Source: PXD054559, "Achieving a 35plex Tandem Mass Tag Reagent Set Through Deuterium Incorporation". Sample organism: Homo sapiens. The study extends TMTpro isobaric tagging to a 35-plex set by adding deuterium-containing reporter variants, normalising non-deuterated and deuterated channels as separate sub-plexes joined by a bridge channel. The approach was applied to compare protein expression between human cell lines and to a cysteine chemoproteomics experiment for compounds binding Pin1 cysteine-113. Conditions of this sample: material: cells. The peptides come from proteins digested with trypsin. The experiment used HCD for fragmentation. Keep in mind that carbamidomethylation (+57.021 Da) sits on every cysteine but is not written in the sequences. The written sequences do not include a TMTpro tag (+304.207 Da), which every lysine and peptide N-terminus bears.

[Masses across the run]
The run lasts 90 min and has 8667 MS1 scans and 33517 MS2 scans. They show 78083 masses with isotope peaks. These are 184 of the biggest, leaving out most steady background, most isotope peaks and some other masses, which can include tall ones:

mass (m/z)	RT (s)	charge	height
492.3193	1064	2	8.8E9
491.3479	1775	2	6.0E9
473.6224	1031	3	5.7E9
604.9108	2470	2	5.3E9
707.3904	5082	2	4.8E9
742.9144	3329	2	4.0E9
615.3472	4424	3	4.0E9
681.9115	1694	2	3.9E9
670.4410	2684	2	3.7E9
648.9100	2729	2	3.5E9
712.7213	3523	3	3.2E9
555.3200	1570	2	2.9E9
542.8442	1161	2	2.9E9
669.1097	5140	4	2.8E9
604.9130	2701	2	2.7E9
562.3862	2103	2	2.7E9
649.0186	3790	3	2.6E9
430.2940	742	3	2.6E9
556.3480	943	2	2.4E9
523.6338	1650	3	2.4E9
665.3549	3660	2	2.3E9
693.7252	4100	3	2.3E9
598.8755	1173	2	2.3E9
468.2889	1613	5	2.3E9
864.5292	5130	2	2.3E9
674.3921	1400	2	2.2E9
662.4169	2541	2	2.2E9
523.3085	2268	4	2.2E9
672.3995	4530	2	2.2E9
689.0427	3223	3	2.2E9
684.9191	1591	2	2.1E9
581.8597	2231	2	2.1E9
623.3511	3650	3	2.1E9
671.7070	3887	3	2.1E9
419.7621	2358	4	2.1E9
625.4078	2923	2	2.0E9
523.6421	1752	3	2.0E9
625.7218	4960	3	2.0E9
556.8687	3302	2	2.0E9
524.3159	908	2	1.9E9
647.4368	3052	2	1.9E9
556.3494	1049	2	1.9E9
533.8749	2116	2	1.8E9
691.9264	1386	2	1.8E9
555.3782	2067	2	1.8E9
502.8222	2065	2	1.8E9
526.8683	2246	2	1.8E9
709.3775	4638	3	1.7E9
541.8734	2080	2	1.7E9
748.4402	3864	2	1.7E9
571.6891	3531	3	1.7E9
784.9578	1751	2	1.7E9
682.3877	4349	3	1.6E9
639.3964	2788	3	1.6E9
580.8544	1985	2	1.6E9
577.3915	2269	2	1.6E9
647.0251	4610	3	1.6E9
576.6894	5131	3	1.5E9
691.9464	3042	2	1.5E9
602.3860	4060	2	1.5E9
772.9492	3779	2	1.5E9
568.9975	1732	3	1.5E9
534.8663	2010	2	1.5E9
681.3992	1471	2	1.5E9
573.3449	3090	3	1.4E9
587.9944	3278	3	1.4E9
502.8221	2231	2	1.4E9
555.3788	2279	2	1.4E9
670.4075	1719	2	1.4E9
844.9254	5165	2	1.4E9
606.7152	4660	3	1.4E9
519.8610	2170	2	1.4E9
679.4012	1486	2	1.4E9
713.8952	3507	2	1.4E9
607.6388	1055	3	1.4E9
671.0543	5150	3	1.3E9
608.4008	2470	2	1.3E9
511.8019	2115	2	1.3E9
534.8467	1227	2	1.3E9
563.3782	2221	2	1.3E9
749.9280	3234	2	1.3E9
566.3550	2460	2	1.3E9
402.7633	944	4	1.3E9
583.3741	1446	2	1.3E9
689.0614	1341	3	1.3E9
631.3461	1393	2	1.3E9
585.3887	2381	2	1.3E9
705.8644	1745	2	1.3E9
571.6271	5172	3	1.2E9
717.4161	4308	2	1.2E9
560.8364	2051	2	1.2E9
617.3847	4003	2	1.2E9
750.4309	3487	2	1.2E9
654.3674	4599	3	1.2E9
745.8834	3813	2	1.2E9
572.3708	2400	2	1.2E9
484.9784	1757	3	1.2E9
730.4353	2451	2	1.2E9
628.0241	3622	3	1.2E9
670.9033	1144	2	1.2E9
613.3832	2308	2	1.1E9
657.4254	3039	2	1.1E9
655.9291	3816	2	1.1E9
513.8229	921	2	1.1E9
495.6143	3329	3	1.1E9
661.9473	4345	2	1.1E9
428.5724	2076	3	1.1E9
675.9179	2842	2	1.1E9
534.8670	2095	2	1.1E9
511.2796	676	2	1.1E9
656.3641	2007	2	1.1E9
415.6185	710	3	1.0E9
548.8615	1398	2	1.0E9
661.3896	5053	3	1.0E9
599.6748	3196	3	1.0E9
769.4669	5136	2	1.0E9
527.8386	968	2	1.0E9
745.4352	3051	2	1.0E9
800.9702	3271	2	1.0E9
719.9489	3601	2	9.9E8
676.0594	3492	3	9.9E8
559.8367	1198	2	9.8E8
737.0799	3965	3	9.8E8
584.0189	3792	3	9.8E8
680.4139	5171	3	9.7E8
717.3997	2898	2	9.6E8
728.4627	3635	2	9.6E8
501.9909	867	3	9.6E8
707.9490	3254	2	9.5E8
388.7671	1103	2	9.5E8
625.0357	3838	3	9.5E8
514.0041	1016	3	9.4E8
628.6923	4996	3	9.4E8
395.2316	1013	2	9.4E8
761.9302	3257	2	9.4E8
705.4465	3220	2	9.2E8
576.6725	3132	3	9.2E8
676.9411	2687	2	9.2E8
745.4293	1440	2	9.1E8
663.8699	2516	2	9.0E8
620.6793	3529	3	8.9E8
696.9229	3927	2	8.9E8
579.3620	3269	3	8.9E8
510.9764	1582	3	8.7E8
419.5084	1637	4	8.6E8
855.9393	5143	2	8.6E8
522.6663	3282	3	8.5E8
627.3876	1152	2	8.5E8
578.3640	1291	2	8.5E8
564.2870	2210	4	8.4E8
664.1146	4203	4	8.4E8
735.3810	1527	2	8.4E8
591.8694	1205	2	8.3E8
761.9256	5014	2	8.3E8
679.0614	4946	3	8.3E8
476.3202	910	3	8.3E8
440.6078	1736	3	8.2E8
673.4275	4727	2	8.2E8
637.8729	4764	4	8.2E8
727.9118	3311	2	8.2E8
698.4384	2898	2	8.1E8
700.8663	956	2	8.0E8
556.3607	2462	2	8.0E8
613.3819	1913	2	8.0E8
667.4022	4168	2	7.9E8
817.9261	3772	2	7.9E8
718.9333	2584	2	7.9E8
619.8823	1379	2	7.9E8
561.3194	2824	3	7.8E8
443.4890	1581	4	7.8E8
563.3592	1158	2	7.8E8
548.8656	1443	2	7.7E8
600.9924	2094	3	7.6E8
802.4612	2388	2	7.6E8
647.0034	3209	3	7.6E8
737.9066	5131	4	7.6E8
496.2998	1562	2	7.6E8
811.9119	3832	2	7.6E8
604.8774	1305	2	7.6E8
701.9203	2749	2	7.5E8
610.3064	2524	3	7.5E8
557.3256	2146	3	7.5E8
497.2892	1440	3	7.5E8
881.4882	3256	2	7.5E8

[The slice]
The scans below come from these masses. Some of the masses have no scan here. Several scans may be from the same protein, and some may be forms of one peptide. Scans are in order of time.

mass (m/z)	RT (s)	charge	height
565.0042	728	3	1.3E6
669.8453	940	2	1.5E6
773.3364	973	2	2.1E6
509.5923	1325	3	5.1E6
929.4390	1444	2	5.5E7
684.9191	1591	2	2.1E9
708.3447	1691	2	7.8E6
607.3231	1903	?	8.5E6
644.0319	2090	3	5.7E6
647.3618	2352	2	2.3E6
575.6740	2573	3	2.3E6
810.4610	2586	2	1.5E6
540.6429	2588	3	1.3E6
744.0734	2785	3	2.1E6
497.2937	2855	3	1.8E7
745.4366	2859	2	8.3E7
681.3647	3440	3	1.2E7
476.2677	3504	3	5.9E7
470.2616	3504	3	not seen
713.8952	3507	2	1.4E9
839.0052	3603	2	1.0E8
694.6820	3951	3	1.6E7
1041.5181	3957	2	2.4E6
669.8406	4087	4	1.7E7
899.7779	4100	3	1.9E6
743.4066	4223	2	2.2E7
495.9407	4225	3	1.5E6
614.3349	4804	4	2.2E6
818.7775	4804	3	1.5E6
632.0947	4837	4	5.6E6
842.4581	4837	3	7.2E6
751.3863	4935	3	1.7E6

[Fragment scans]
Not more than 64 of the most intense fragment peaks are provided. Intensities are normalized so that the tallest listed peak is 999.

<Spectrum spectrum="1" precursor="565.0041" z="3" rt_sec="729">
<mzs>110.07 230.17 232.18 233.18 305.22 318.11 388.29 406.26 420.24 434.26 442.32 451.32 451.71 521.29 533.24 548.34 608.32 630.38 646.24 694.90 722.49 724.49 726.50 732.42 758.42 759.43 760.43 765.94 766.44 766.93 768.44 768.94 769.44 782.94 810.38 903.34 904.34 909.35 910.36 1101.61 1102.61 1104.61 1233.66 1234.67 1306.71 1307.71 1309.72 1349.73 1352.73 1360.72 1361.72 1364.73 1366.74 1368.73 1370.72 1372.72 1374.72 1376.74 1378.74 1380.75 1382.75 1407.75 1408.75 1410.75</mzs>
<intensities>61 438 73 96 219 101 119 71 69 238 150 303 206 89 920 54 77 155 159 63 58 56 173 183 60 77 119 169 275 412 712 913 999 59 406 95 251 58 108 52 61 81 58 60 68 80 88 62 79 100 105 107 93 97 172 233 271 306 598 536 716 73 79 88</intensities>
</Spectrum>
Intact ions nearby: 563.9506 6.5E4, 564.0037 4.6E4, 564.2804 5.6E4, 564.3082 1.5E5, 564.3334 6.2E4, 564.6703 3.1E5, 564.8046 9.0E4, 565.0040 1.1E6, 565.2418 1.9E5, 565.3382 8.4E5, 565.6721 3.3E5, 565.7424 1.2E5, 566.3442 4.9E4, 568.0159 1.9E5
Fragment matches: y1 +K = 451.32 | y2^2+ +K = 442.32 | y6^2+ = 630.38 | b1 +E = 434.26 | b2 +S = 521.29 | b3 +S = 608.32 | b5 +SD = 810.38 | a1 = 406.26 | cleaved tag = 305.22
Possible peptides: {"ESSSDKK": "good"}

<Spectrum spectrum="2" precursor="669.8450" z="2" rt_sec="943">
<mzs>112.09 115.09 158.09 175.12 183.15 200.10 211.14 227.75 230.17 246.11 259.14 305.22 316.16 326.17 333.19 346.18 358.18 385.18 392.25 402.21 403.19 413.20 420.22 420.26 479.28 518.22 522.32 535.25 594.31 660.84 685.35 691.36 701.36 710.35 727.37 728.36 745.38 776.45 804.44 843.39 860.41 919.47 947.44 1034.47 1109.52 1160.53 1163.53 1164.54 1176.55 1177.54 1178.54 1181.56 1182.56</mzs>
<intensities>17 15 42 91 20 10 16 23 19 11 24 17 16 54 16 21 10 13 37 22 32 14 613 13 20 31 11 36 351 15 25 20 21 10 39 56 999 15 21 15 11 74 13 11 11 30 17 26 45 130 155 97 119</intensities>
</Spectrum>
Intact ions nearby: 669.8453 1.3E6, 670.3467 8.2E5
Fragment matches: y1 +R = 175.12 | y3 +GT = 333.19 | y4 +S = 420.22 | y5 +D = 535.25 | y7 +PL = 745.38 | y8 +D = 860.41 | y9 +S = 947.44 | b1 +S = 392.25 | b2 +S = 479.28 | b3 +D = 594.31 | b4 +P = 691.36 | b5 +L = 804.44 | b6 +D = 919.47 | y1-17 = 158.09 | y2-17 = 259.14 | y3-17 = 316.16 | y4-18 = 402.21 | y4-17 = 403.19 | y5-17 = 518.22 | y7-18 = 727.37 | y7-17 = 728.36 | y8-17 = 843.39 | a5 = 776.45 | prec-18^2+ = 660.84 | int(PL-28) = 183.15 | int(PL) = 211.14 | int(SGT) = 246.11 | int(DPL) = 326.17 | int(SDPL) = 413.20 | immonium R-17 = 112.09 | cleaved tag = 305.22
Possible peptides: {"SSDPLDSGTR": "firm"}

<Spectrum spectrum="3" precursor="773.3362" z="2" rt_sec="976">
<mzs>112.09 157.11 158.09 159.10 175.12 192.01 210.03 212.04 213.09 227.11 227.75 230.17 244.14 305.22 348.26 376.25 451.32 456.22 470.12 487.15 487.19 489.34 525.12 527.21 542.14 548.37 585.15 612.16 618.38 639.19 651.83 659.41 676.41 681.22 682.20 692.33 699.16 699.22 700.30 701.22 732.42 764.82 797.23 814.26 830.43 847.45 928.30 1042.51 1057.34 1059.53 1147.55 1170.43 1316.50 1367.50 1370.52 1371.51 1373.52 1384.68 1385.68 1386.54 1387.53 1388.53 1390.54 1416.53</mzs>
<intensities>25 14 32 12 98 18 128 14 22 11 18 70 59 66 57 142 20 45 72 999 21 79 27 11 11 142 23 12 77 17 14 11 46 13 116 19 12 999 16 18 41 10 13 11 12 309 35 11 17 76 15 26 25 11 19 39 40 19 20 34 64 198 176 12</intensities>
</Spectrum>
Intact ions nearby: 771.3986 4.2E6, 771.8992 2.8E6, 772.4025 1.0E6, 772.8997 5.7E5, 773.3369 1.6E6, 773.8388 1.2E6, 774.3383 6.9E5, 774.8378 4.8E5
Fragment matches: -
Possible peptides: none found

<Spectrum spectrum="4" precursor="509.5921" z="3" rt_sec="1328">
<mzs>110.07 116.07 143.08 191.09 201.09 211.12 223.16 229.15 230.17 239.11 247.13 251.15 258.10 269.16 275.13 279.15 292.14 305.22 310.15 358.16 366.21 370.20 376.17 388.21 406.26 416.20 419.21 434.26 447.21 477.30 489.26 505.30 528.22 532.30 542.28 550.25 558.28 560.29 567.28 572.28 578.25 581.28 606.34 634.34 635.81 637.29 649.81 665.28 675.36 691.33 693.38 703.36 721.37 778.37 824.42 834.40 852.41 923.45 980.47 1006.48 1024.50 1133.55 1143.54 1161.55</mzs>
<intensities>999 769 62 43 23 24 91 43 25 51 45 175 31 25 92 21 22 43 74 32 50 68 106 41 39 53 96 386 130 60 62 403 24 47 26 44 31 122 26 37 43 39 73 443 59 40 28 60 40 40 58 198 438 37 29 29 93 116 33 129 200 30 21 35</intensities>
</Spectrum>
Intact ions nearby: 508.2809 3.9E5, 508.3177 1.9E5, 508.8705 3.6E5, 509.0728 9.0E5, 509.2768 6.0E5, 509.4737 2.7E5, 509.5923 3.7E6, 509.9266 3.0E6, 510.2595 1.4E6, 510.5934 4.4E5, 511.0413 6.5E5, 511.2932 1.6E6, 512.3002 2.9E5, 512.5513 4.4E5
Fragment matches: y1 +P = 116.07 | y2 +L = 229.15 | y3 +H = 366.21 | y6 +ATH = 675.36 | b1 +E = 434.26 | b2 +A = 505.30 | b3 +E = 634.34 | b4 +S = 721.37 | b5 +M = 852.41 | b6 +A = 923.45 | b7 +T = 1024.50 | b8 +H = 1161.55 | b8^2+ = 581.28 | b9^2+ +H = 649.81 | b4-18 = 703.36 | b5-18 = 834.40 | b7-18 = 1006.48 | b8-18 = 1143.54 | b8-18^2+ = 572.28 | a1 = 406.26 | a2 = 477.30 | a3 = 606.34 | a4 = 693.38 | a5 = 824.42 | a8 = 1133.55 | int(AE) = 201.09 | int(TH-28) = 211.12 | int(HL-28) = 223.16 | int(TH) = 239.11 | int(HH-28) = 247.13 | int(HL) = 251.15 | int(HH) = 275.13 | int(ATH-18) = 292.14 | int(ATH) = 310.15 | int(THH-18) = 358.16 | int(THH) = 376.17 | int(HHL) = 388.21 | int(ATHH) = 447.21 | int(THHL) = 489.26 | immonium H = 110.07 | cleaved tag = 305.22
Possible peptides: {"EAESMATHHLP": "firm"}

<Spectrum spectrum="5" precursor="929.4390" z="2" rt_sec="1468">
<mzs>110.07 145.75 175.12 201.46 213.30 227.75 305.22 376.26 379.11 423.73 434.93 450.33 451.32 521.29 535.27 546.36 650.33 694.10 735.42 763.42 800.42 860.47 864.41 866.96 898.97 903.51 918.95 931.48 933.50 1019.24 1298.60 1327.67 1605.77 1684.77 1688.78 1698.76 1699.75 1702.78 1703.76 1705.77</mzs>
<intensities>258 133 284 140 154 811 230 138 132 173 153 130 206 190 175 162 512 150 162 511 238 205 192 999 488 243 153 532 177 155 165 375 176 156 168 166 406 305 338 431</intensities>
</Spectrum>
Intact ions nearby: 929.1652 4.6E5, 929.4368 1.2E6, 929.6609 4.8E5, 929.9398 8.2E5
Fragment matches: -
Possible peptides: unidentified

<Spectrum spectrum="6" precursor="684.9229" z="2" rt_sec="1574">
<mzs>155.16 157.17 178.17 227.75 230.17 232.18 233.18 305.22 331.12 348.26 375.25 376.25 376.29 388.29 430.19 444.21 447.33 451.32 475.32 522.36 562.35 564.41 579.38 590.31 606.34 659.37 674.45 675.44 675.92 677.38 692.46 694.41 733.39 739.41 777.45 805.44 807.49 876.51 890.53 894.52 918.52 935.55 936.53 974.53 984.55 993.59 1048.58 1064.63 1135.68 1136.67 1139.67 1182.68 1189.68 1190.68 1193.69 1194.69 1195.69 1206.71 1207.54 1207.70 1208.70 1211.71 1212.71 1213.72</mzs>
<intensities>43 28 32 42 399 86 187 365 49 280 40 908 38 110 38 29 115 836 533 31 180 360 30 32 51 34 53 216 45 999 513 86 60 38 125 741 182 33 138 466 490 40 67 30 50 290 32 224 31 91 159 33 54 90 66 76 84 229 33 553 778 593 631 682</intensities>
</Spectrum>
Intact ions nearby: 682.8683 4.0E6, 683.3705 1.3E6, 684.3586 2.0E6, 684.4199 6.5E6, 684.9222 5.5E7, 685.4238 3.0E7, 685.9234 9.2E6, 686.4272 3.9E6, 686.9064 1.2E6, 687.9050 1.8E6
Fragment matches: y1 +K = 451.32 | y2 +L = 564.41 | y3 +Q = 692.46 | y4 +D = 807.49 | y5 +S = 894.52 | y6 +V = 993.59 | b1 +A = 376.25 | b2 +V = 475.32 | b3 +S = 562.35 | b4 +D = 677.38 | b5 +Q = 805.44 | b6 +L = 918.52 | y3-18 = 674.45 | y3-17 = 675.44 | y5-18 = 876.51 | b4-18 = 659.37 | a1 = 348.26 | a2 = 447.33 | a5 = 777.45 | a6 = 890.53 | prec-18^2+ = 675.92 | int(SDQ) = 331.12 | int(VSDQ) = 430.19 | int(SDQL) = 444.21 | cleaved tag = 305.22
Possible peptides: {"AVSDQLK": "firm"}

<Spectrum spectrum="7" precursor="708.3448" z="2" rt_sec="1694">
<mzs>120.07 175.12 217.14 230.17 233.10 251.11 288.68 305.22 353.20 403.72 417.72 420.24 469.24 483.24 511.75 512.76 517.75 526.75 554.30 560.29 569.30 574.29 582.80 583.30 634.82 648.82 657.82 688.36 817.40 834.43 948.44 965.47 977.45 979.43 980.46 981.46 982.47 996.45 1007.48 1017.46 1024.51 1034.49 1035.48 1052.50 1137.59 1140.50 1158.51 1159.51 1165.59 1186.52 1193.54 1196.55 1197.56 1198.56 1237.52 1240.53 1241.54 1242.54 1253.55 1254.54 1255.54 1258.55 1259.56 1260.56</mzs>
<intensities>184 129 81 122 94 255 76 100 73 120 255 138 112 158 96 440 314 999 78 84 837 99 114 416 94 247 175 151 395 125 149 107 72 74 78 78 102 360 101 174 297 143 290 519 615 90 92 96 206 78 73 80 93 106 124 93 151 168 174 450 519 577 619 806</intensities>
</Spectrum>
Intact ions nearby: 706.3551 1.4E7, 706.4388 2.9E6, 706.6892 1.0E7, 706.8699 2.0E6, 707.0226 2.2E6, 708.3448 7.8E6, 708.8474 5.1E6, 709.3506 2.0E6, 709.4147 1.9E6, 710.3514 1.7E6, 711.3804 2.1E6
Fragment matches: y1 +T = 120.07 | y2 +M = 251.11 | y8 = 996.45 | b1 +D = 420.24 | b4 +REE = 834.43 | b4^2+ = 417.72 | b5 +M = 965.47 | b5^2+ = 483.24 | b6 +S = 1052.50 | b6^2+ = 526.75 | b7 +I = 1165.59 | b7^2+ = 583.30 | b8^2+ +M = 648.82 | y2-18 = 233.10 | b3-17 = 688.36 | b4-17 = 817.40 | b5-17 = 948.44 | b6-18 = 1034.49 | b6-17 = 1035.48 | b6-18^2+ = 517.75 | b7-18^2+ = 574.29 | a6 = 1024.51 | a7 = 1137.59 | cleaved tag = 305.22
Possible peptides: {"DREEMSIMT": "firm"}

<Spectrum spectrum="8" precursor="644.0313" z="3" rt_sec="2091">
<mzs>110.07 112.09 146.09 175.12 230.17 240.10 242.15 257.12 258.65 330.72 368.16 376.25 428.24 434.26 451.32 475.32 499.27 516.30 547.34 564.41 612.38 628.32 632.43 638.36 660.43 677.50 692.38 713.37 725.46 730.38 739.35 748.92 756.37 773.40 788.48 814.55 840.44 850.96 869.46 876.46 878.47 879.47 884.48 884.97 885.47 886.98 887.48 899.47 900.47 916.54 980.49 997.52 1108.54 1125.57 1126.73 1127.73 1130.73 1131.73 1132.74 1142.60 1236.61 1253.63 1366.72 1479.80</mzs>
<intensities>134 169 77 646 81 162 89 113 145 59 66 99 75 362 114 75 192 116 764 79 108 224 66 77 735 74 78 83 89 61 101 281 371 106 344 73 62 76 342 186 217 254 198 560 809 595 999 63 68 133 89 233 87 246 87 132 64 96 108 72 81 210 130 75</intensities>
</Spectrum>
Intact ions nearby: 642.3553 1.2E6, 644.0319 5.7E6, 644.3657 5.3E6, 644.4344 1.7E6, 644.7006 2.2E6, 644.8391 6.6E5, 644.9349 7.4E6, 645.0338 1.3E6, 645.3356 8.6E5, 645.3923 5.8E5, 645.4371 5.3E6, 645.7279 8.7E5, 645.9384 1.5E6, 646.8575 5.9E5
Fragment matches: y1 +R = 175.12 | y4 +ANR = 516.30 | y4^2+ = 258.65 | y6 +QE = 773.40 | y9 +QQL = 1142.60 | y11^2+ +LQ = 692.38 | y12^2+ +L = 748.92 | b1 +E = 434.26 | b2 +L = 547.34 | b3 +L = 660.43 | b4 +Q = 788.48 | b5 +Q = 916.54 | y3-17 = 428.24 | y4-17 = 499.27 | y5-17 = 628.32 | y6-17 = 756.37 | y7-17 = 869.46 | y8-17 = 997.52 | y9-17 = 1125.57 | y10-17 = 1253.63 | y11-17 = 1366.72 | y12-17 = 1479.80 | a3 = 632.43 | prec-17^3+ = 638.36 | int(LQ) = 242.15 | int(QQ) = 257.12 | immonium R-17 = 112.09
Possible peptides: {"ELLQQQLQEANRR": "firm"}

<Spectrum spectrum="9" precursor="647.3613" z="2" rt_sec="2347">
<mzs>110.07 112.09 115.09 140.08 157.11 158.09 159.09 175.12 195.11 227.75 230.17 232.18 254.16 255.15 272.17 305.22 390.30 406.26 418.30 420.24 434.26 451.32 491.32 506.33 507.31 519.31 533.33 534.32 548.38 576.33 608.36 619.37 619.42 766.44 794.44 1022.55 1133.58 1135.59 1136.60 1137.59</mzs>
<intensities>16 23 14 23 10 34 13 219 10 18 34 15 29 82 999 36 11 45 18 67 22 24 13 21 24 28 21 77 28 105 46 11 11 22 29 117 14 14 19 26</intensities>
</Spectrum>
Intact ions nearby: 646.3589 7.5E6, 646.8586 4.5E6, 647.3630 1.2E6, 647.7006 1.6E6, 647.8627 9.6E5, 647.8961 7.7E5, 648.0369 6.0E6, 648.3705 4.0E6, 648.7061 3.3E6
Fragment matches: y1 +R = 175.12 | y2 +P = 272.17 | b1 +T = 406.26 | b2 +T = 507.31 | b3 +T = 608.36 | b4 +W = 794.44 | b6 +LD = 1022.55 | y1-18 = 157.11 | y1-17 = 158.09 | y2-18 = 254.16 | y2-17 = 255.15 | a4 = 766.44 | immonium R-17 = 112.09 | immonium W = 159.09 | cleaved tag = 305.22
Possible peptides: {"TTTWLDPR": "firm"}

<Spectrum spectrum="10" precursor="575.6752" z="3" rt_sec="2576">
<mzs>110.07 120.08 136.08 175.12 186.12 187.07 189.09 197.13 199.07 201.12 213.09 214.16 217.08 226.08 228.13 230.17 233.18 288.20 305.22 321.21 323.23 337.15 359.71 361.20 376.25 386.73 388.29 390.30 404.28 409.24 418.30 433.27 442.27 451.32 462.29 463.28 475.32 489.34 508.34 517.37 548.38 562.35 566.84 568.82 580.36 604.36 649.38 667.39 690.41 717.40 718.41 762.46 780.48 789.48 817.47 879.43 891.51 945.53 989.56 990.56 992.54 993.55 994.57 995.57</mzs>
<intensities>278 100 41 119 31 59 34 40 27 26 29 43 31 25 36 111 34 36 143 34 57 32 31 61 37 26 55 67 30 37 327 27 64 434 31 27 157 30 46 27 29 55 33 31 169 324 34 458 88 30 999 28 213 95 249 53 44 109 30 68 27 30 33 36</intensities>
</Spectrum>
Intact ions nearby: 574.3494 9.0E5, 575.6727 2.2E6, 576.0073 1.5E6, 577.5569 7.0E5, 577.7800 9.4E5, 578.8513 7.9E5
Fragment matches: y1 +K = 451.32 | y2 +E = 580.36 | y3 +S = 667.39 | y4 +L = 780.48 | b1 +I = 418.30 | b2 +G = 475.32 | b3 +E = 604.36 | b4 +N = 718.41 | b5 +V = 817.47 | b6 +Q = 945.53 | y2-18 = 562.35 | y3-18 = 649.38 | y5-17 = 891.51 | a1 = 390.30 | a4 = 690.41 | a5 = 789.48 | int(GE) = 187.07 | int(SE-28) = 189.09 | int(SE-18) = 199.07 | int(LS) = 201.12 | int(SE) = 217.08 | int(VQ) = 228.13 | cleaved tag = 305.22
Possible peptides: {"IGENVQLSEK": "firm"}

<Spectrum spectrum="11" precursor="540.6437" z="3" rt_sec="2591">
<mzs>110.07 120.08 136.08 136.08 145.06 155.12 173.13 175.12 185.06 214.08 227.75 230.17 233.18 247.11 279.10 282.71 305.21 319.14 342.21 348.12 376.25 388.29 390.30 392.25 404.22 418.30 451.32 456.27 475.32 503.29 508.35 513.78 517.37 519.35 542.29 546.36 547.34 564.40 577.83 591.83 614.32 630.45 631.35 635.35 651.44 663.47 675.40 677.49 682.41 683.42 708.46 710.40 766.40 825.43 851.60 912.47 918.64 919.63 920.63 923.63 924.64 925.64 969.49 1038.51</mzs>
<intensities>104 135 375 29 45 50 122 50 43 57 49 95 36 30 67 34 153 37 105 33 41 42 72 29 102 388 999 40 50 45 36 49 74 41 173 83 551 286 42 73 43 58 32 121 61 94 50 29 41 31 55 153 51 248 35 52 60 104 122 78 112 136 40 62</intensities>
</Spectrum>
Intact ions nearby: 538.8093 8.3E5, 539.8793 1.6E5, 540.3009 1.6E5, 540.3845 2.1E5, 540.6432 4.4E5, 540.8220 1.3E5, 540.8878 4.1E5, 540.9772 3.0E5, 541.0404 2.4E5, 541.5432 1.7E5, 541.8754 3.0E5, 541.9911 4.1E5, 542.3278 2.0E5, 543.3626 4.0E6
Fragment matches: y1 +K = 451.32 | y2 +L = 564.40 | y2^2+ = 282.71 | y3 +S = 651.44 | y4 +G = 708.46 | b1 +L = 418.30 | b2 +E = 547.34 | b3 +Y = 710.40 | b4 +D = 825.43 | b5 +S = 912.47 | b6 +G = 969.49 | b7-18 = 1038.51 | a1 = 390.30 | a2 = 519.35 | a3 = 682.41 | int(SG) = 145.06 | int(YD) = 279.10 | immonium Y = 136.08 | cleaved tag = 305.21
Possible peptides: {"LEYDSGSLK": "firm"}

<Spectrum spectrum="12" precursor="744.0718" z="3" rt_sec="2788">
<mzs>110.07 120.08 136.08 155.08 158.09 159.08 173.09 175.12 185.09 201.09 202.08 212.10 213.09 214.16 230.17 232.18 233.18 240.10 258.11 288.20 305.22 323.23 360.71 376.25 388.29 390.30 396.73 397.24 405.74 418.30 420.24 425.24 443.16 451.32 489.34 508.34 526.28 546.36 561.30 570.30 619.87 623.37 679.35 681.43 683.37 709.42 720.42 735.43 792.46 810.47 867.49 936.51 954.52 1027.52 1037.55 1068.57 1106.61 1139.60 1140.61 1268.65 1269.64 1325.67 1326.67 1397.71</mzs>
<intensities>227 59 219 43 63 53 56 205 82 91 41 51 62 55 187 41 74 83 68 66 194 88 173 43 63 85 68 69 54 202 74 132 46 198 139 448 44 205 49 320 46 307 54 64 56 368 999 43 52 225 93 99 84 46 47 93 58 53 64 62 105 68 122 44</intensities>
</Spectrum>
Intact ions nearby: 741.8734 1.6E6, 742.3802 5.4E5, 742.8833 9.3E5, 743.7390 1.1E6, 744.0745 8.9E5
Fragment matches: y1 +K = 451.32 | y2 +G = 508.34 | y3 +D = 623.37 | y4 +P = 720.42 | y4^2+ = 360.71 | b1 +I = 418.30 | b2 +A = 489.34 | b3 +G = 546.36 | b4 +Y = 709.42 | b5 +T = 810.47 | b6 +G = 867.49 | b7 +S = 954.52 | b8 +N = 1068.57 | b9 +A = 1139.60 | b10 +E = 1268.65 | b5-18 = 792.46 | b7-18 = 936.51 | a1 = 390.30 | a4 = 681.43 | int(TG) = 159.08 | int(AE-28) = 173.09 | int(PD-28) = 185.09 | int(AE) = 201.09 | int(SN) = 202.08 | int(PD) = 213.09 | int(EQ-18) = 240.10 | int(EQ) = 258.11 | immonium Y = 136.08 | cleaved tag = 305.22 | b9 isotope = 1140.61 | b10 isotope = 1269.64
Possible peptides: {"IAGYTGSNAEQIPDGK selected as M+1": "good"}

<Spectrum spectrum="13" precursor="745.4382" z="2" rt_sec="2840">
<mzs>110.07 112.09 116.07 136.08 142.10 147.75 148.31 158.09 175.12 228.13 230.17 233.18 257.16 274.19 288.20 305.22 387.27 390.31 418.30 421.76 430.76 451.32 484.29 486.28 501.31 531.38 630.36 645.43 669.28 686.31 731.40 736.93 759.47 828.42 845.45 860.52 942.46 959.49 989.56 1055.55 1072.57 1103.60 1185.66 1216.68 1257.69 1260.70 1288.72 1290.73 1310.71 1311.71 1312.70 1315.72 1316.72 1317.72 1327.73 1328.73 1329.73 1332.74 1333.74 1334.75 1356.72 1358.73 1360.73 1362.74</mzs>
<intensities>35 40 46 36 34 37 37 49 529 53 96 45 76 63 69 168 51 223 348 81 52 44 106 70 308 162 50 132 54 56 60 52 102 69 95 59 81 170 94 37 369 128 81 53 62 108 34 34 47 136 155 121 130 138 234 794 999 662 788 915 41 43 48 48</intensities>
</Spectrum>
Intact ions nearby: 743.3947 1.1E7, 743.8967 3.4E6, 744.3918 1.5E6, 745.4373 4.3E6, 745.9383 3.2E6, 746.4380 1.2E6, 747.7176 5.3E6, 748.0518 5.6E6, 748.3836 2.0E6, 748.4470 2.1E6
Fragment matches: y1 +R = 175.12 | y2 +V = 274.19 | y3 +L = 387.27 | y4 +N = 501.31 | y5 +E = 630.36 | y6 +T = 731.40 | y7 +N = 845.45 | y8 +N = 959.49 | y9 +I = 1072.57 | b1 +I = 418.30 | b2 +I = 531.38 | b3 +N = 645.43 | b4 +N = 759.47 | b5 +T = 860.52 | b6 +E = 989.56 | b7 +N = 1103.60 | b8 +L = 1216.68 | y1-17 = 158.09 | y2-17 = 257.16 | y4-17 = 484.29 | y7-17 = 828.42 | y8-17 = 942.46 | y9-17 = 1055.55 | a1 = 390.31 | prec-17^2+ = 736.93 | immonium R-17 = 112.09 | cleaved tag = 305.22
Possible peptides: {"IINNTENLVR": "firm"}

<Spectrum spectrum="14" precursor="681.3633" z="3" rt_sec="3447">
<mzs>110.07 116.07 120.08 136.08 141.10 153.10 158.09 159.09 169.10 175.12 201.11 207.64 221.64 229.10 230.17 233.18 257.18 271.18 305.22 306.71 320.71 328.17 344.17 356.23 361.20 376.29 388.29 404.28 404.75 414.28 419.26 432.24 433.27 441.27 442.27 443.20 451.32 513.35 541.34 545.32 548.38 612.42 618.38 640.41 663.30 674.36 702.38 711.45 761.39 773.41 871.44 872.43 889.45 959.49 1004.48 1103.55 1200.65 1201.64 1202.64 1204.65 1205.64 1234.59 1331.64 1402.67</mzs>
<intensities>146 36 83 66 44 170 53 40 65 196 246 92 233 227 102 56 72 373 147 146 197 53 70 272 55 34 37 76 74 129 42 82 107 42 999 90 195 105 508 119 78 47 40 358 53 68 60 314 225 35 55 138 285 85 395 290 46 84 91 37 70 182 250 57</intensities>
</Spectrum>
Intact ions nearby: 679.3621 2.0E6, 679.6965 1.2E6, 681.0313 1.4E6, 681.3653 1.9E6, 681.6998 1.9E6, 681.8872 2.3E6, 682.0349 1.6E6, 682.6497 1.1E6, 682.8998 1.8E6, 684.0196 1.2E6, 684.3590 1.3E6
Fragment matches: y1 +R = 175.12 | y2 +W = 361.20 | y3 +A = 432.24 | y4 +L = 545.32 | y5 +E = 674.36 | y6 +S = 761.39 | y7 +Q = 889.45 | y8 +D = 1004.48 | y9 +V = 1103.55 | y10 +M = 1234.59 | y11 +P = 1331.64 | y12 +A = 1402.67 | b1 +H = 442.27 | b1^2+ = 221.64 | b2 +V = 541.34 | b2^2+ = 271.18 | b3 +V = 640.41 | b3^2+ = 320.71 | b4 +A = 711.45 | b4^2+ = 356.23 | b5^2+ +P = 404.75 | y1-17 = 158.09 | y2-17 = 344.17 | y7-18 = 871.44 | y7-17 = 872.43 | a1 = 414.28 | a2 = 513.35 | a3 = 612.42 | int(AP-28) = 141.10 | int(AP) = 169.10 | int(PM-28) = 201.11 | int(PM) = 229.10 | int(PMV) = 328.17 | int(PMVD) = 443.20 | immonium H = 110.07 | immonium W = 159.09 | cleaved tag = 305.22
Possible peptides: {"HVVAPMVDQSELAWR": "firm"}

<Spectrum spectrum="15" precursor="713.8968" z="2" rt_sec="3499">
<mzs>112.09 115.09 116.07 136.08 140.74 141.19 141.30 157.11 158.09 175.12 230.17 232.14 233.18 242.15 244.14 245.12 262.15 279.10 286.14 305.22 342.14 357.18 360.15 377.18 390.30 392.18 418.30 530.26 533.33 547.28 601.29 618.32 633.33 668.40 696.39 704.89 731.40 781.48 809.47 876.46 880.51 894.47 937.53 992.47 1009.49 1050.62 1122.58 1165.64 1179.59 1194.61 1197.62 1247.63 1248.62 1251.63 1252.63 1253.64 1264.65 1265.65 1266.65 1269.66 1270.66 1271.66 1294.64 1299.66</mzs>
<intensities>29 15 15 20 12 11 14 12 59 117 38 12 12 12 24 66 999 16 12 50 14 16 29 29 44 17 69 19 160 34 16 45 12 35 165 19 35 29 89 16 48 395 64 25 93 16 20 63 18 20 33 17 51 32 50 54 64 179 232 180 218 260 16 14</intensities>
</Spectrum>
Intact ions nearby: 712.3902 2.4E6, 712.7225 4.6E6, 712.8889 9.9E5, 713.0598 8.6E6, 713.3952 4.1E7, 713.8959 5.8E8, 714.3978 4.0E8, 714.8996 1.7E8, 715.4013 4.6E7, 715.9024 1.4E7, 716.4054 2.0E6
Fragment matches: y1 +R = 175.12 | y2 +S = 262.15 | y3 +D = 377.18 | y5 +GL = 547.28 | y6 +A = 618.32 | y7 +I = 731.40 | y8 +Y = 894.47 | y9 +D = 1009.49 | b1 +I = 418.30 | b2 +D = 533.33 | b3 +Y = 696.39 | b4 +I = 809.47 | b5 +A = 880.51 | b6 +G = 937.53 | b7 +L = 1050.62 | b8 +D = 1165.64 | y1-18 = 157.11 | y1-17 = 158.09 | y2-18 = 244.14 | y2-17 = 245.12 | y3-17 = 360.15 | y5-17 = 530.26 | y6-17 = 601.29 | y8-18 = 876.46 | y9-17 = 992.47 | a1 = 390.30 | a3 = 668.40 | a4 = 781.48 | prec-18^2+ = 704.89 | int(IAG) = 242.15 | int(DY) = 279.10 | int(GLD) = 286.14 | int(AGLD) = 357.18 | int(DYI) = 392.18 | immonium R-17 = 112.09 | immonium Y = 136.08 | cleaved tag = 305.22
Possible peptides: {"IDYIAGLDSR": "firm"}

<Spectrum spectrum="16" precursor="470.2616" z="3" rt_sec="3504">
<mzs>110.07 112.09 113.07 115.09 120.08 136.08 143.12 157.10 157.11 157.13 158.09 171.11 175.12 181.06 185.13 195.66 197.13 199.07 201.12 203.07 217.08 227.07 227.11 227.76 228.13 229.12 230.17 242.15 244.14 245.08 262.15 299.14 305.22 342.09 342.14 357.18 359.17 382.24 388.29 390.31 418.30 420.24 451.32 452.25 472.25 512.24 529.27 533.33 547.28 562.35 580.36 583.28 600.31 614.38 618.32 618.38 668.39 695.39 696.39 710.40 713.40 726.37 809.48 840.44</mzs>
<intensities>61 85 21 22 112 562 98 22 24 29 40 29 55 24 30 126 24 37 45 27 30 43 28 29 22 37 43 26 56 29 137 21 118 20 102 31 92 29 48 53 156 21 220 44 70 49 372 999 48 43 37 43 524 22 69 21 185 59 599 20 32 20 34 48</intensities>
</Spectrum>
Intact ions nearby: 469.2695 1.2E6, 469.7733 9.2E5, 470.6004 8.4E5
Fragment matches: y1 +R = 175.12 | y2 +S[-18.0106] = 244.14 | y3 +D = 359.17 | y4 +L = 472.25 | y5 +G = 529.27 | y6 +A = 600.31 | y7 +I = 713.40 | b1 +I = 418.30 | b2 +D = 533.33 | b3 +Y = 696.39 | b4 +I = 809.48 | y1-18 = 157.11 | y1-17 = 158.09 | y2-17 = 227.11 | y3-17 = 342.14 | y5-17 = 512.24 | y6-17 = 583.28 | y7-18 = 695.39 | a1 = 390.31 | a3 = 668.39 | int(GL-28) = 143.12 | int(IA-28) = 157.13 | int(GL) = 171.11 | int(IA) = 185.13 | int(LD-28) = 201.12 | int(LD) = 229.12 | int(IAG) = 242.15 | int(AGLD) = 357.18 | immonium R-17 = 112.09 | immonium Y = 136.08 | cleaved tag = 305.22
Possible peptides: {"IDYIAGLDS[-18.0106]R": "tentative", "IDYIAGLD[-18.0106]SR": "tentative"}

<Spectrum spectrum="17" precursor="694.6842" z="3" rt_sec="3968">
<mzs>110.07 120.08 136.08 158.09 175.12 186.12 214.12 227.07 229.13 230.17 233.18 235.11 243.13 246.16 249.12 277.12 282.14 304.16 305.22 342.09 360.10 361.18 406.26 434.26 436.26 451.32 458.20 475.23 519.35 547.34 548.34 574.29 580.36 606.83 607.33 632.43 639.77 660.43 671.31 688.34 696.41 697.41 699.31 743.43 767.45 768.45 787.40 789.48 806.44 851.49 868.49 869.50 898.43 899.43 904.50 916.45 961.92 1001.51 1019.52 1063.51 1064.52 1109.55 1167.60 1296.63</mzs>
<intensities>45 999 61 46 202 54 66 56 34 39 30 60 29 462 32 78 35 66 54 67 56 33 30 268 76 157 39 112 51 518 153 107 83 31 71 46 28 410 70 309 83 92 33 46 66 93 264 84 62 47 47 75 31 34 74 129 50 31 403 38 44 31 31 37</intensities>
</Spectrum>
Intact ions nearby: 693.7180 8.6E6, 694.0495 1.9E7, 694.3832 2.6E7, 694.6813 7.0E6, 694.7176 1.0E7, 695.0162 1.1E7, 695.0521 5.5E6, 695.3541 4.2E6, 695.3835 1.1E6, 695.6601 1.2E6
Fragment matches: y1 +R = 175.12 | y2 +A = 246.16 | y3 +D = 361.18 | y4 +N = 475.23 | y5 +V = 574.29 | y6 +N = 688.34 | y7 +V = 787.40 | y8 +E = 916.45 | y9 +F = 1063.51 | b1 +E = 434.26 | b2 +L = 547.34 | b3 +I = 660.43 | b5 +ED = 904.50 | b6 +D = 1019.52 | y1-17 = 158.09 | y2-17 = 229.13 | y4-17 = 458.20 | y6-17 = 671.31 | y8-18 = 898.43 | b6-18 = 1001.51 | a1 = 406.26 | a2 = 519.35 | a3 = 632.43 | int(VN-28) = 186.12 | int(VN) = 214.12 | int(IE) = 243.13 | int(FE-28) = 249.12 | int(FE) = 277.12 | int(EDD-18) = 342.09 | int(EDD) = 360.10 | immonium F = 120.08 | cleaved tag = 305.22 | y8-18 isotope = 899.43 | y9 isotope = 1064.52
Possible peptides: {"ELIEDDFEVNVNDAR": "firm"}

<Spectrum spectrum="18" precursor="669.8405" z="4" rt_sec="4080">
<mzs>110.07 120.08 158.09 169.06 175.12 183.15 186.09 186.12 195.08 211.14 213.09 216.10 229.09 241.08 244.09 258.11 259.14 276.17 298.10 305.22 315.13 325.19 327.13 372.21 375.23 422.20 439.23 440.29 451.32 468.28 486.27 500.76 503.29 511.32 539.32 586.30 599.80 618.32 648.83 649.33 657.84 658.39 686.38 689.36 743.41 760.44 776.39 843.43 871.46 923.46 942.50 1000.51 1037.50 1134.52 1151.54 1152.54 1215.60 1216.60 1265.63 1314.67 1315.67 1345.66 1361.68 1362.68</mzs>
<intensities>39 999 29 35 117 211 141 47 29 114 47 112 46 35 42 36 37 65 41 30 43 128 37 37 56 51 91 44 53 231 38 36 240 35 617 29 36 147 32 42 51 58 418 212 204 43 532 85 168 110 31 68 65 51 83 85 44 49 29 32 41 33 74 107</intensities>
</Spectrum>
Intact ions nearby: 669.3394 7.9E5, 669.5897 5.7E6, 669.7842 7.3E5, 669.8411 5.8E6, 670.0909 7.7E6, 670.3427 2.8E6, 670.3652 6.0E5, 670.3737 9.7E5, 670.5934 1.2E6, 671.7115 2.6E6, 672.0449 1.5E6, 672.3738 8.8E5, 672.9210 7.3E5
Fragment matches: y1 +R = 175.12 | y2 +T = 276.17 | y3 +V = 375.23 | y4 +Q = 503.29 | y5 +D = 618.32 | y6 +A = 689.36 | y7 +S = 776.39 | y8 +F = 923.46 | y9 +N = 1037.50 | y10 +N = 1151.54 | y12 +PL = 1361.68 | b1 +Y = 468.28 | b2 +A = 539.32 | b3 +F = 686.38 | b4 +G = 743.41 | b5 +Q = 871.46 | b6 +E = 1000.51 | b8 +TN = 1215.60 | b9 +V = 1314.67 | y1-17 = 158.09 | y2-17 = 259.14 | y4-17 = 486.27 | y10-17 = 1134.52 | a1 = 440.29 | a2 = 511.32 | a3 = 658.39 | int(PL-28) = 183.15 | int(GQ) = 186.09 | int(PL) = 211.14 | int(TN) = 216.10 | int(NN) = 229.09 | int(DQ) = 244.09 | int(QE) = 258.11 | int(GQE) = 315.13 | int(PLN) = 325.19 | int(PLNN) = 439.23 | int(PLNNF) = 586.30 | immonium F = 120.08 | cleaved tag = 305.22 | y10 isotope = 1152.54 | b8 isotope = 1216.60 | b9 isotope = 1315.67 | y12 isotope = 1362.68
Possible peptides: {"YAFGQETNVPLNNFSADQVTR selected as M+1": "firm"}

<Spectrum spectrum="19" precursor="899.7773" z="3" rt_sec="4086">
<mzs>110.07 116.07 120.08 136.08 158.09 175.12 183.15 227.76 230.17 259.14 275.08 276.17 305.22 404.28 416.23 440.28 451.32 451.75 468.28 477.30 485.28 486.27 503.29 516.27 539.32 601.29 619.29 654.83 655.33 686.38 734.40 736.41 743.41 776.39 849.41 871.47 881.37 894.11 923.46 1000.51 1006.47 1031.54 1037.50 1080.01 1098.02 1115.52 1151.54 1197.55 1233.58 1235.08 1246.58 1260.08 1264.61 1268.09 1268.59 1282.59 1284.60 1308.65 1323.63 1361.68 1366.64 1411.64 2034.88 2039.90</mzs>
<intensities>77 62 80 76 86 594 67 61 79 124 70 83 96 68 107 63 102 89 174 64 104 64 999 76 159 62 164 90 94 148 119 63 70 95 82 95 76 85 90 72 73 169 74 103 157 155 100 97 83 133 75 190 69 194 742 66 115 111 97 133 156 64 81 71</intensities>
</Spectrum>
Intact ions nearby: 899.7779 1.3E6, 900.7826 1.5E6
Fragment matches: -
Possible peptides: unidentified

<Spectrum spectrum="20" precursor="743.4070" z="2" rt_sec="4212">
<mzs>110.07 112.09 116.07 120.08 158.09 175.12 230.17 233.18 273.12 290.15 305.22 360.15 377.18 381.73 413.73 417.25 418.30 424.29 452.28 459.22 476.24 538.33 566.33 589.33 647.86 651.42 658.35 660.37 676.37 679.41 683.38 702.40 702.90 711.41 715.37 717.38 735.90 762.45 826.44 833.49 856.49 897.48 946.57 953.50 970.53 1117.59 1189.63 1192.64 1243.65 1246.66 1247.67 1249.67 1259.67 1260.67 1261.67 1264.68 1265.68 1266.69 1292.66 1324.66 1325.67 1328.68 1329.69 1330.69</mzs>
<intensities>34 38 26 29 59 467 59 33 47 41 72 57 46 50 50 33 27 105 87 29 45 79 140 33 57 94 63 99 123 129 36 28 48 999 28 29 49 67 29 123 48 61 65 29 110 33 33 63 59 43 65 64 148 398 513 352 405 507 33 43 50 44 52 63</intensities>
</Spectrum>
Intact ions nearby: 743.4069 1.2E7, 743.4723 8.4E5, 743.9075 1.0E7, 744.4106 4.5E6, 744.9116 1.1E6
Fragment matches: y1 +R = 175.12 | y2 +D = 290.15 | y3 +S = 377.18 | y4 +V = 476.24 | y5 +I = 589.33 | y6 +A = 660.37 | b1 +F = 452.28 | b2 +N = 566.33 | b3 +L = 679.41 | b4 +M[+15.9949] = 826.44 | b5 +A = 897.48 | y1-17 = 158.09 | y2-17 = 273.12 | y3-17 = 360.15 | y4-17 = 459.22 | y8-64 = 856.49 | y9-64 = 970.53 | b4-64 = 762.45 | b5-64 = 833.49 | b6-64 = 946.57 | a1 = 424.29 | a2 = 538.33 | a3 = 651.42 | prec-64^2+ = 711.41 | immonium R-17 = 112.09 | immonium F = 120.08 | cleaved tag = 305.22
Possible peptides: {"FNLM[+15.9949]AIVSDR": "firm"}

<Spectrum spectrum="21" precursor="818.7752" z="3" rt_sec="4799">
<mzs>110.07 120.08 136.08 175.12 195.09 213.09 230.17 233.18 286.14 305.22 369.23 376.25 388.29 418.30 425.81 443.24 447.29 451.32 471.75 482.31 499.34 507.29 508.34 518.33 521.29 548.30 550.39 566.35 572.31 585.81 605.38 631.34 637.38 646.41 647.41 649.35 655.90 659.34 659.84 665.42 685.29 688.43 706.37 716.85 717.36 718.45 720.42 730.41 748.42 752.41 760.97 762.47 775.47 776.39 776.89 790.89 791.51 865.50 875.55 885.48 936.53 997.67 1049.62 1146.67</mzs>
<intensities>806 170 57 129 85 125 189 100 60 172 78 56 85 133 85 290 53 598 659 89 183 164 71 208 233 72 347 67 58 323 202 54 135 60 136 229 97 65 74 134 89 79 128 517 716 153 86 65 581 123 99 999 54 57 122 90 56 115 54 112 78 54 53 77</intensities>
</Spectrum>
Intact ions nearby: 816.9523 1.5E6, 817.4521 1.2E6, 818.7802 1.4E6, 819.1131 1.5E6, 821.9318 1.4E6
Fragment matches: y1 +K = 451.32 | y2 +V = 550.39 | y3 +D = 665.42 | y4 +P = 762.47 | y5 +I = 875.55 | b2 +NE = 548.30 | b3 +T = 649.35 | b4 +V = 748.42 | b5 +H = 885.48 | b5^2+ = 443.24 | b6^2+ +G = 471.75 | b7^2+ +V = 521.29 | b8^2+ +E = 585.81 | b9^2+ +F = 659.34 | b10^2+ +D = 716.85 | b3-18 = 631.34 | b4-18 = 730.41 | a4 = 720.42 | int(HG) = 195.09 | int(PD) = 213.09 | int(GVE) = 286.14 | immonium H = 110.07 | immonium F = 120.08 | cleaved tag = 305.22 | b9^2+ isotope = 659.84 | b10^2+ isotope = 717.36
Possible peptides: {"NETVHGVEFDFIPDVK": "firm"}

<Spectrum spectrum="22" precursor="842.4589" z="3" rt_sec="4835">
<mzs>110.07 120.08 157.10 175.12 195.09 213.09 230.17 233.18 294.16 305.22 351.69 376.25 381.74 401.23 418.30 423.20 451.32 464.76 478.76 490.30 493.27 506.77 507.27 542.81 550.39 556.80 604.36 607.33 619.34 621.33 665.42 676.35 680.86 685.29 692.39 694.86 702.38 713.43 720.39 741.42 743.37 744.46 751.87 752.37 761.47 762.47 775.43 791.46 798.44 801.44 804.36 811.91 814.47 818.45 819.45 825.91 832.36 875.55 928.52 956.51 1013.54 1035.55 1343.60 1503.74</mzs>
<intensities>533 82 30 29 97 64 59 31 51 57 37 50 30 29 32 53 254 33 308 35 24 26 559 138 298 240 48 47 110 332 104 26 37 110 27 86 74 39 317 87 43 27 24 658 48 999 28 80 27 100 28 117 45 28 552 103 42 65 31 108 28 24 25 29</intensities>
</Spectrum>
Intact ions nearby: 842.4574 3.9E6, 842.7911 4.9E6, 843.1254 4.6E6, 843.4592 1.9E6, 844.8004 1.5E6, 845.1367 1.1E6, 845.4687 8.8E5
Compared with scan 21, this peptide measures about 71.05 Da heavier. The peaks in common include scan 21's y1, y2, y3, y4 and y5. Shifted by that mass, divided by the ion's charge: scan 21's b2 to 619.34 (b3 here), b3 to 720.39 (b4 here), b4 to 819.45 (b5 here), b5 to 956.51 (b6 here), b5^2+ to 478.76 (b6^2+ here).
Fragment matches: y1 +K = 451.32 | y2 +V = 550.39 | y3 +D = 665.42 | y4 +P = 762.47 | y4^2+ = 381.74 | y5 +I = 875.55 | b1 +A = 376.25 | b2 +N = 490.30 | b3 +E = 619.34 | b4 +T = 720.39 | b5 +V = 819.45 | b6 +H = 956.51 | b6^2+ = 478.76 | b7 +G = 1013.54 | b7^2+ = 507.27 | b8^2+ +V = 556.80 | b9^2+ +E = 621.33 | b10^2+ +F = 694.86 | b11 +D = 1503.74 | b11^2+ = 752.37 | b12^2+ +F = 825.91 | y4-18 = 744.46 | b4-18 = 702.38 | b5-18 = 801.44 | b11-18^2+ = 743.37 | a4 = 692.39 | a5 = 791.46 | a6 = 928.52 | int(GV) = 157.10 | int(HG) = 195.09 | int(PD) = 213.09 | int(VHG) = 294.16 | int(HGVE) = 423.20 | immonium H = 110.07 | immonium F = 120.08 | cleaved tag = 305.22
Possible peptides: {"ANETVHGVEFDFIPDVK": "firm"}

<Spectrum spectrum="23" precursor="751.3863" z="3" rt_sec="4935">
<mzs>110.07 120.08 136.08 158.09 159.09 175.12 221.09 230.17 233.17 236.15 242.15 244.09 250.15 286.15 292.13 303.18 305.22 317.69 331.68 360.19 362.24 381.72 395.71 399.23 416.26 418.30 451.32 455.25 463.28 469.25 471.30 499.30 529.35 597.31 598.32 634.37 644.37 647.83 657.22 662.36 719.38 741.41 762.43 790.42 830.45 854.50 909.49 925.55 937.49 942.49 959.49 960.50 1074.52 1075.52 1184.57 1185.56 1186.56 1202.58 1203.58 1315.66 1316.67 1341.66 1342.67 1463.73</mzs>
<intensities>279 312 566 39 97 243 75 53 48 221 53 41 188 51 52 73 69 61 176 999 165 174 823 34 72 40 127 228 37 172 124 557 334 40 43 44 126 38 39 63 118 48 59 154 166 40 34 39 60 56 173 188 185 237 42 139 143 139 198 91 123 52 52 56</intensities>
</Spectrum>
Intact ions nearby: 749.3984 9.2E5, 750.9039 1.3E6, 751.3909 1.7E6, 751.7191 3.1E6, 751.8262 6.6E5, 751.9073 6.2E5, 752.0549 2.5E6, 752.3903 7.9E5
Fragment matches: y1 +R = 175.12 | y2 +Q = 303.18 | y3 +L = 416.26 | y4 +L = 529.35 | y5 +D = 644.37 | y6 +W = 830.45 | y7 +E = 959.49 | y8 +D = 1074.52 | y9 +Q = 1202.58 | y10 +L = 1315.66 | b1 +G = 362.24 | b2 +H = 499.30 | b2^2+ = 250.15 | b3 +Y = 662.36 | b3^2+ = 331.68 | b4 +G = 719.38 | b4^2+ = 360.19 | b5 +A = 790.42 | b5^2+ = 395.71 | b6 +F = 937.49 | b6^2+ = 469.25 | y1-17 = 158.09 | y2-17 = 286.15 | y3-17 = 399.23 | y9-18 = 1184.57 | y9-17 = 1185.56 | a2 = 471.30 | a3 = 634.37 | a5 = 762.43 | a6 = 909.49 | int(YG) = 221.09 | int(LQ) = 242.15 | int(QD) = 244.09 | int(YGA) = 292.13 | immonium H = 110.07 | immonium F = 120.08 | immonium Y = 136.08 | immonium W = 159.09 | cleaved tag = 305.22 | y7 isotope = 960.50 | y8 isotope = 1075.52 | y9-17 isotope = 1186.56 | y9 isotope = 1203.58 | y10 isotope = 1316.67
Possible peptides: {"GHYGAFLQDEWDLLQR": "firm"}

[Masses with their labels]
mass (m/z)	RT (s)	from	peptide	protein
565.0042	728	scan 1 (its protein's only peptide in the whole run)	ESSSDKK	GCFC2 (rests on one peptide)
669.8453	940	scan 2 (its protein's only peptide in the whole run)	SSDPLDSGTR	SYNJ2 (rests on one peptide)
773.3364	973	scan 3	unlabelled	-
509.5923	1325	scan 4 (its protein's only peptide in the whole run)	EAESMATHHLP	MBIP (rests on one peptide)
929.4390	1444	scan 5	unlabelled	-
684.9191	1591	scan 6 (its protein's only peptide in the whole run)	AVSDQLK	HLTF (rests on one peptide)
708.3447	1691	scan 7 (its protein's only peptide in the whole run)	DREEMSIMT	IFT22 (rests on one peptide)
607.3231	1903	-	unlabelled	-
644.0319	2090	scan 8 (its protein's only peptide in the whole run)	ELLQQQLQEANRR	GABPB2 (rests on one peptide)
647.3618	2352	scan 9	TTTWLDPR	MAGI3
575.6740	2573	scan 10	IGENVQLSEK	MAGI3
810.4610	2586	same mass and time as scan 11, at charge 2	LEYDSGSLK	NAV1
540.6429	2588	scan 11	LEYDSGSLK	NAV1
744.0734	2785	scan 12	IAGYTGSNAEQIPDGK selected as M+1	MAGI3
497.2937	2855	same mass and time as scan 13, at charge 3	IINNTENLVR	PSAT1
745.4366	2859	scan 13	IINNTENLVR	PSAT1
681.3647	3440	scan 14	HVVAPMVDQSELAWR	DUS1L
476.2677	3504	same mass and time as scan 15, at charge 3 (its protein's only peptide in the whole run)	IDYIAGLDSR	APRT (rests on one peptide)
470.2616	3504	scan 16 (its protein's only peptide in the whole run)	IDYIAGLDS[-18.0106]R (site uncertain)	APRT (rests on one peptide)
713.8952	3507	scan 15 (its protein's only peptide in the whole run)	IDYIAGLDSR	APRT (rests on one peptide)
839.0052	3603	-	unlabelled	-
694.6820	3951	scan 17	ELIEDDFEVNVNDAR	ESF1
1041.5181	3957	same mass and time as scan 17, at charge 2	ELIEDDFEVNVNDAR	ESF1
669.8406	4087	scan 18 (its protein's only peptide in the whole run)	YAFGQETNVPLNNFSADQVTR selected as M+1	NDUFA2 (rests on one peptide)
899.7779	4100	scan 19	unlabelled	-
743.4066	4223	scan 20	FNLM[+15.9949]AIVSDR	UCHL5
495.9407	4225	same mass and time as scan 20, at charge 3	FNLM[+15.9949]AIVSDR	UCHL5
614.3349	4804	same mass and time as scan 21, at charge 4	NETVHGVEFDFIPDVK	PSAT1
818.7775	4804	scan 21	NETVHGVEFDFIPDVK	PSAT1
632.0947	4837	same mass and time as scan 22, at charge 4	ANETVHGVEFDFIPDVK	PSAT1
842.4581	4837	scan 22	ANETVHGVEFDFIPDVK	PSAT1
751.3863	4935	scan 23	GHYGAFLQDEWDLLQR	DUS1L

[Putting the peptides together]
- Scans 9, 10 and 12: 3 peptides of Membrane-associated guanylate kinase, WW and PDZ domain-containing protein 3 (MAGI3, Q5TCQ9). These scans cover residues 318-325, 1316-1331 and 1400-1409 of its 1481 residues.
- Scans 13, 21 and 22: 3 peptides of Phosphoserine aminotransferase (PSAT1, Q9Y617). These scans cover residues 52-61 and 153-169 of its 370 residues.
- Scans 14 and 23: 2 peptides of tRNA-dihydrouridine(16/17) synthase [NAD(P)(+)]-like (DUS1L, Q6P1R4). These scans cover residues 19-33 and 116-131 of its 473 residues.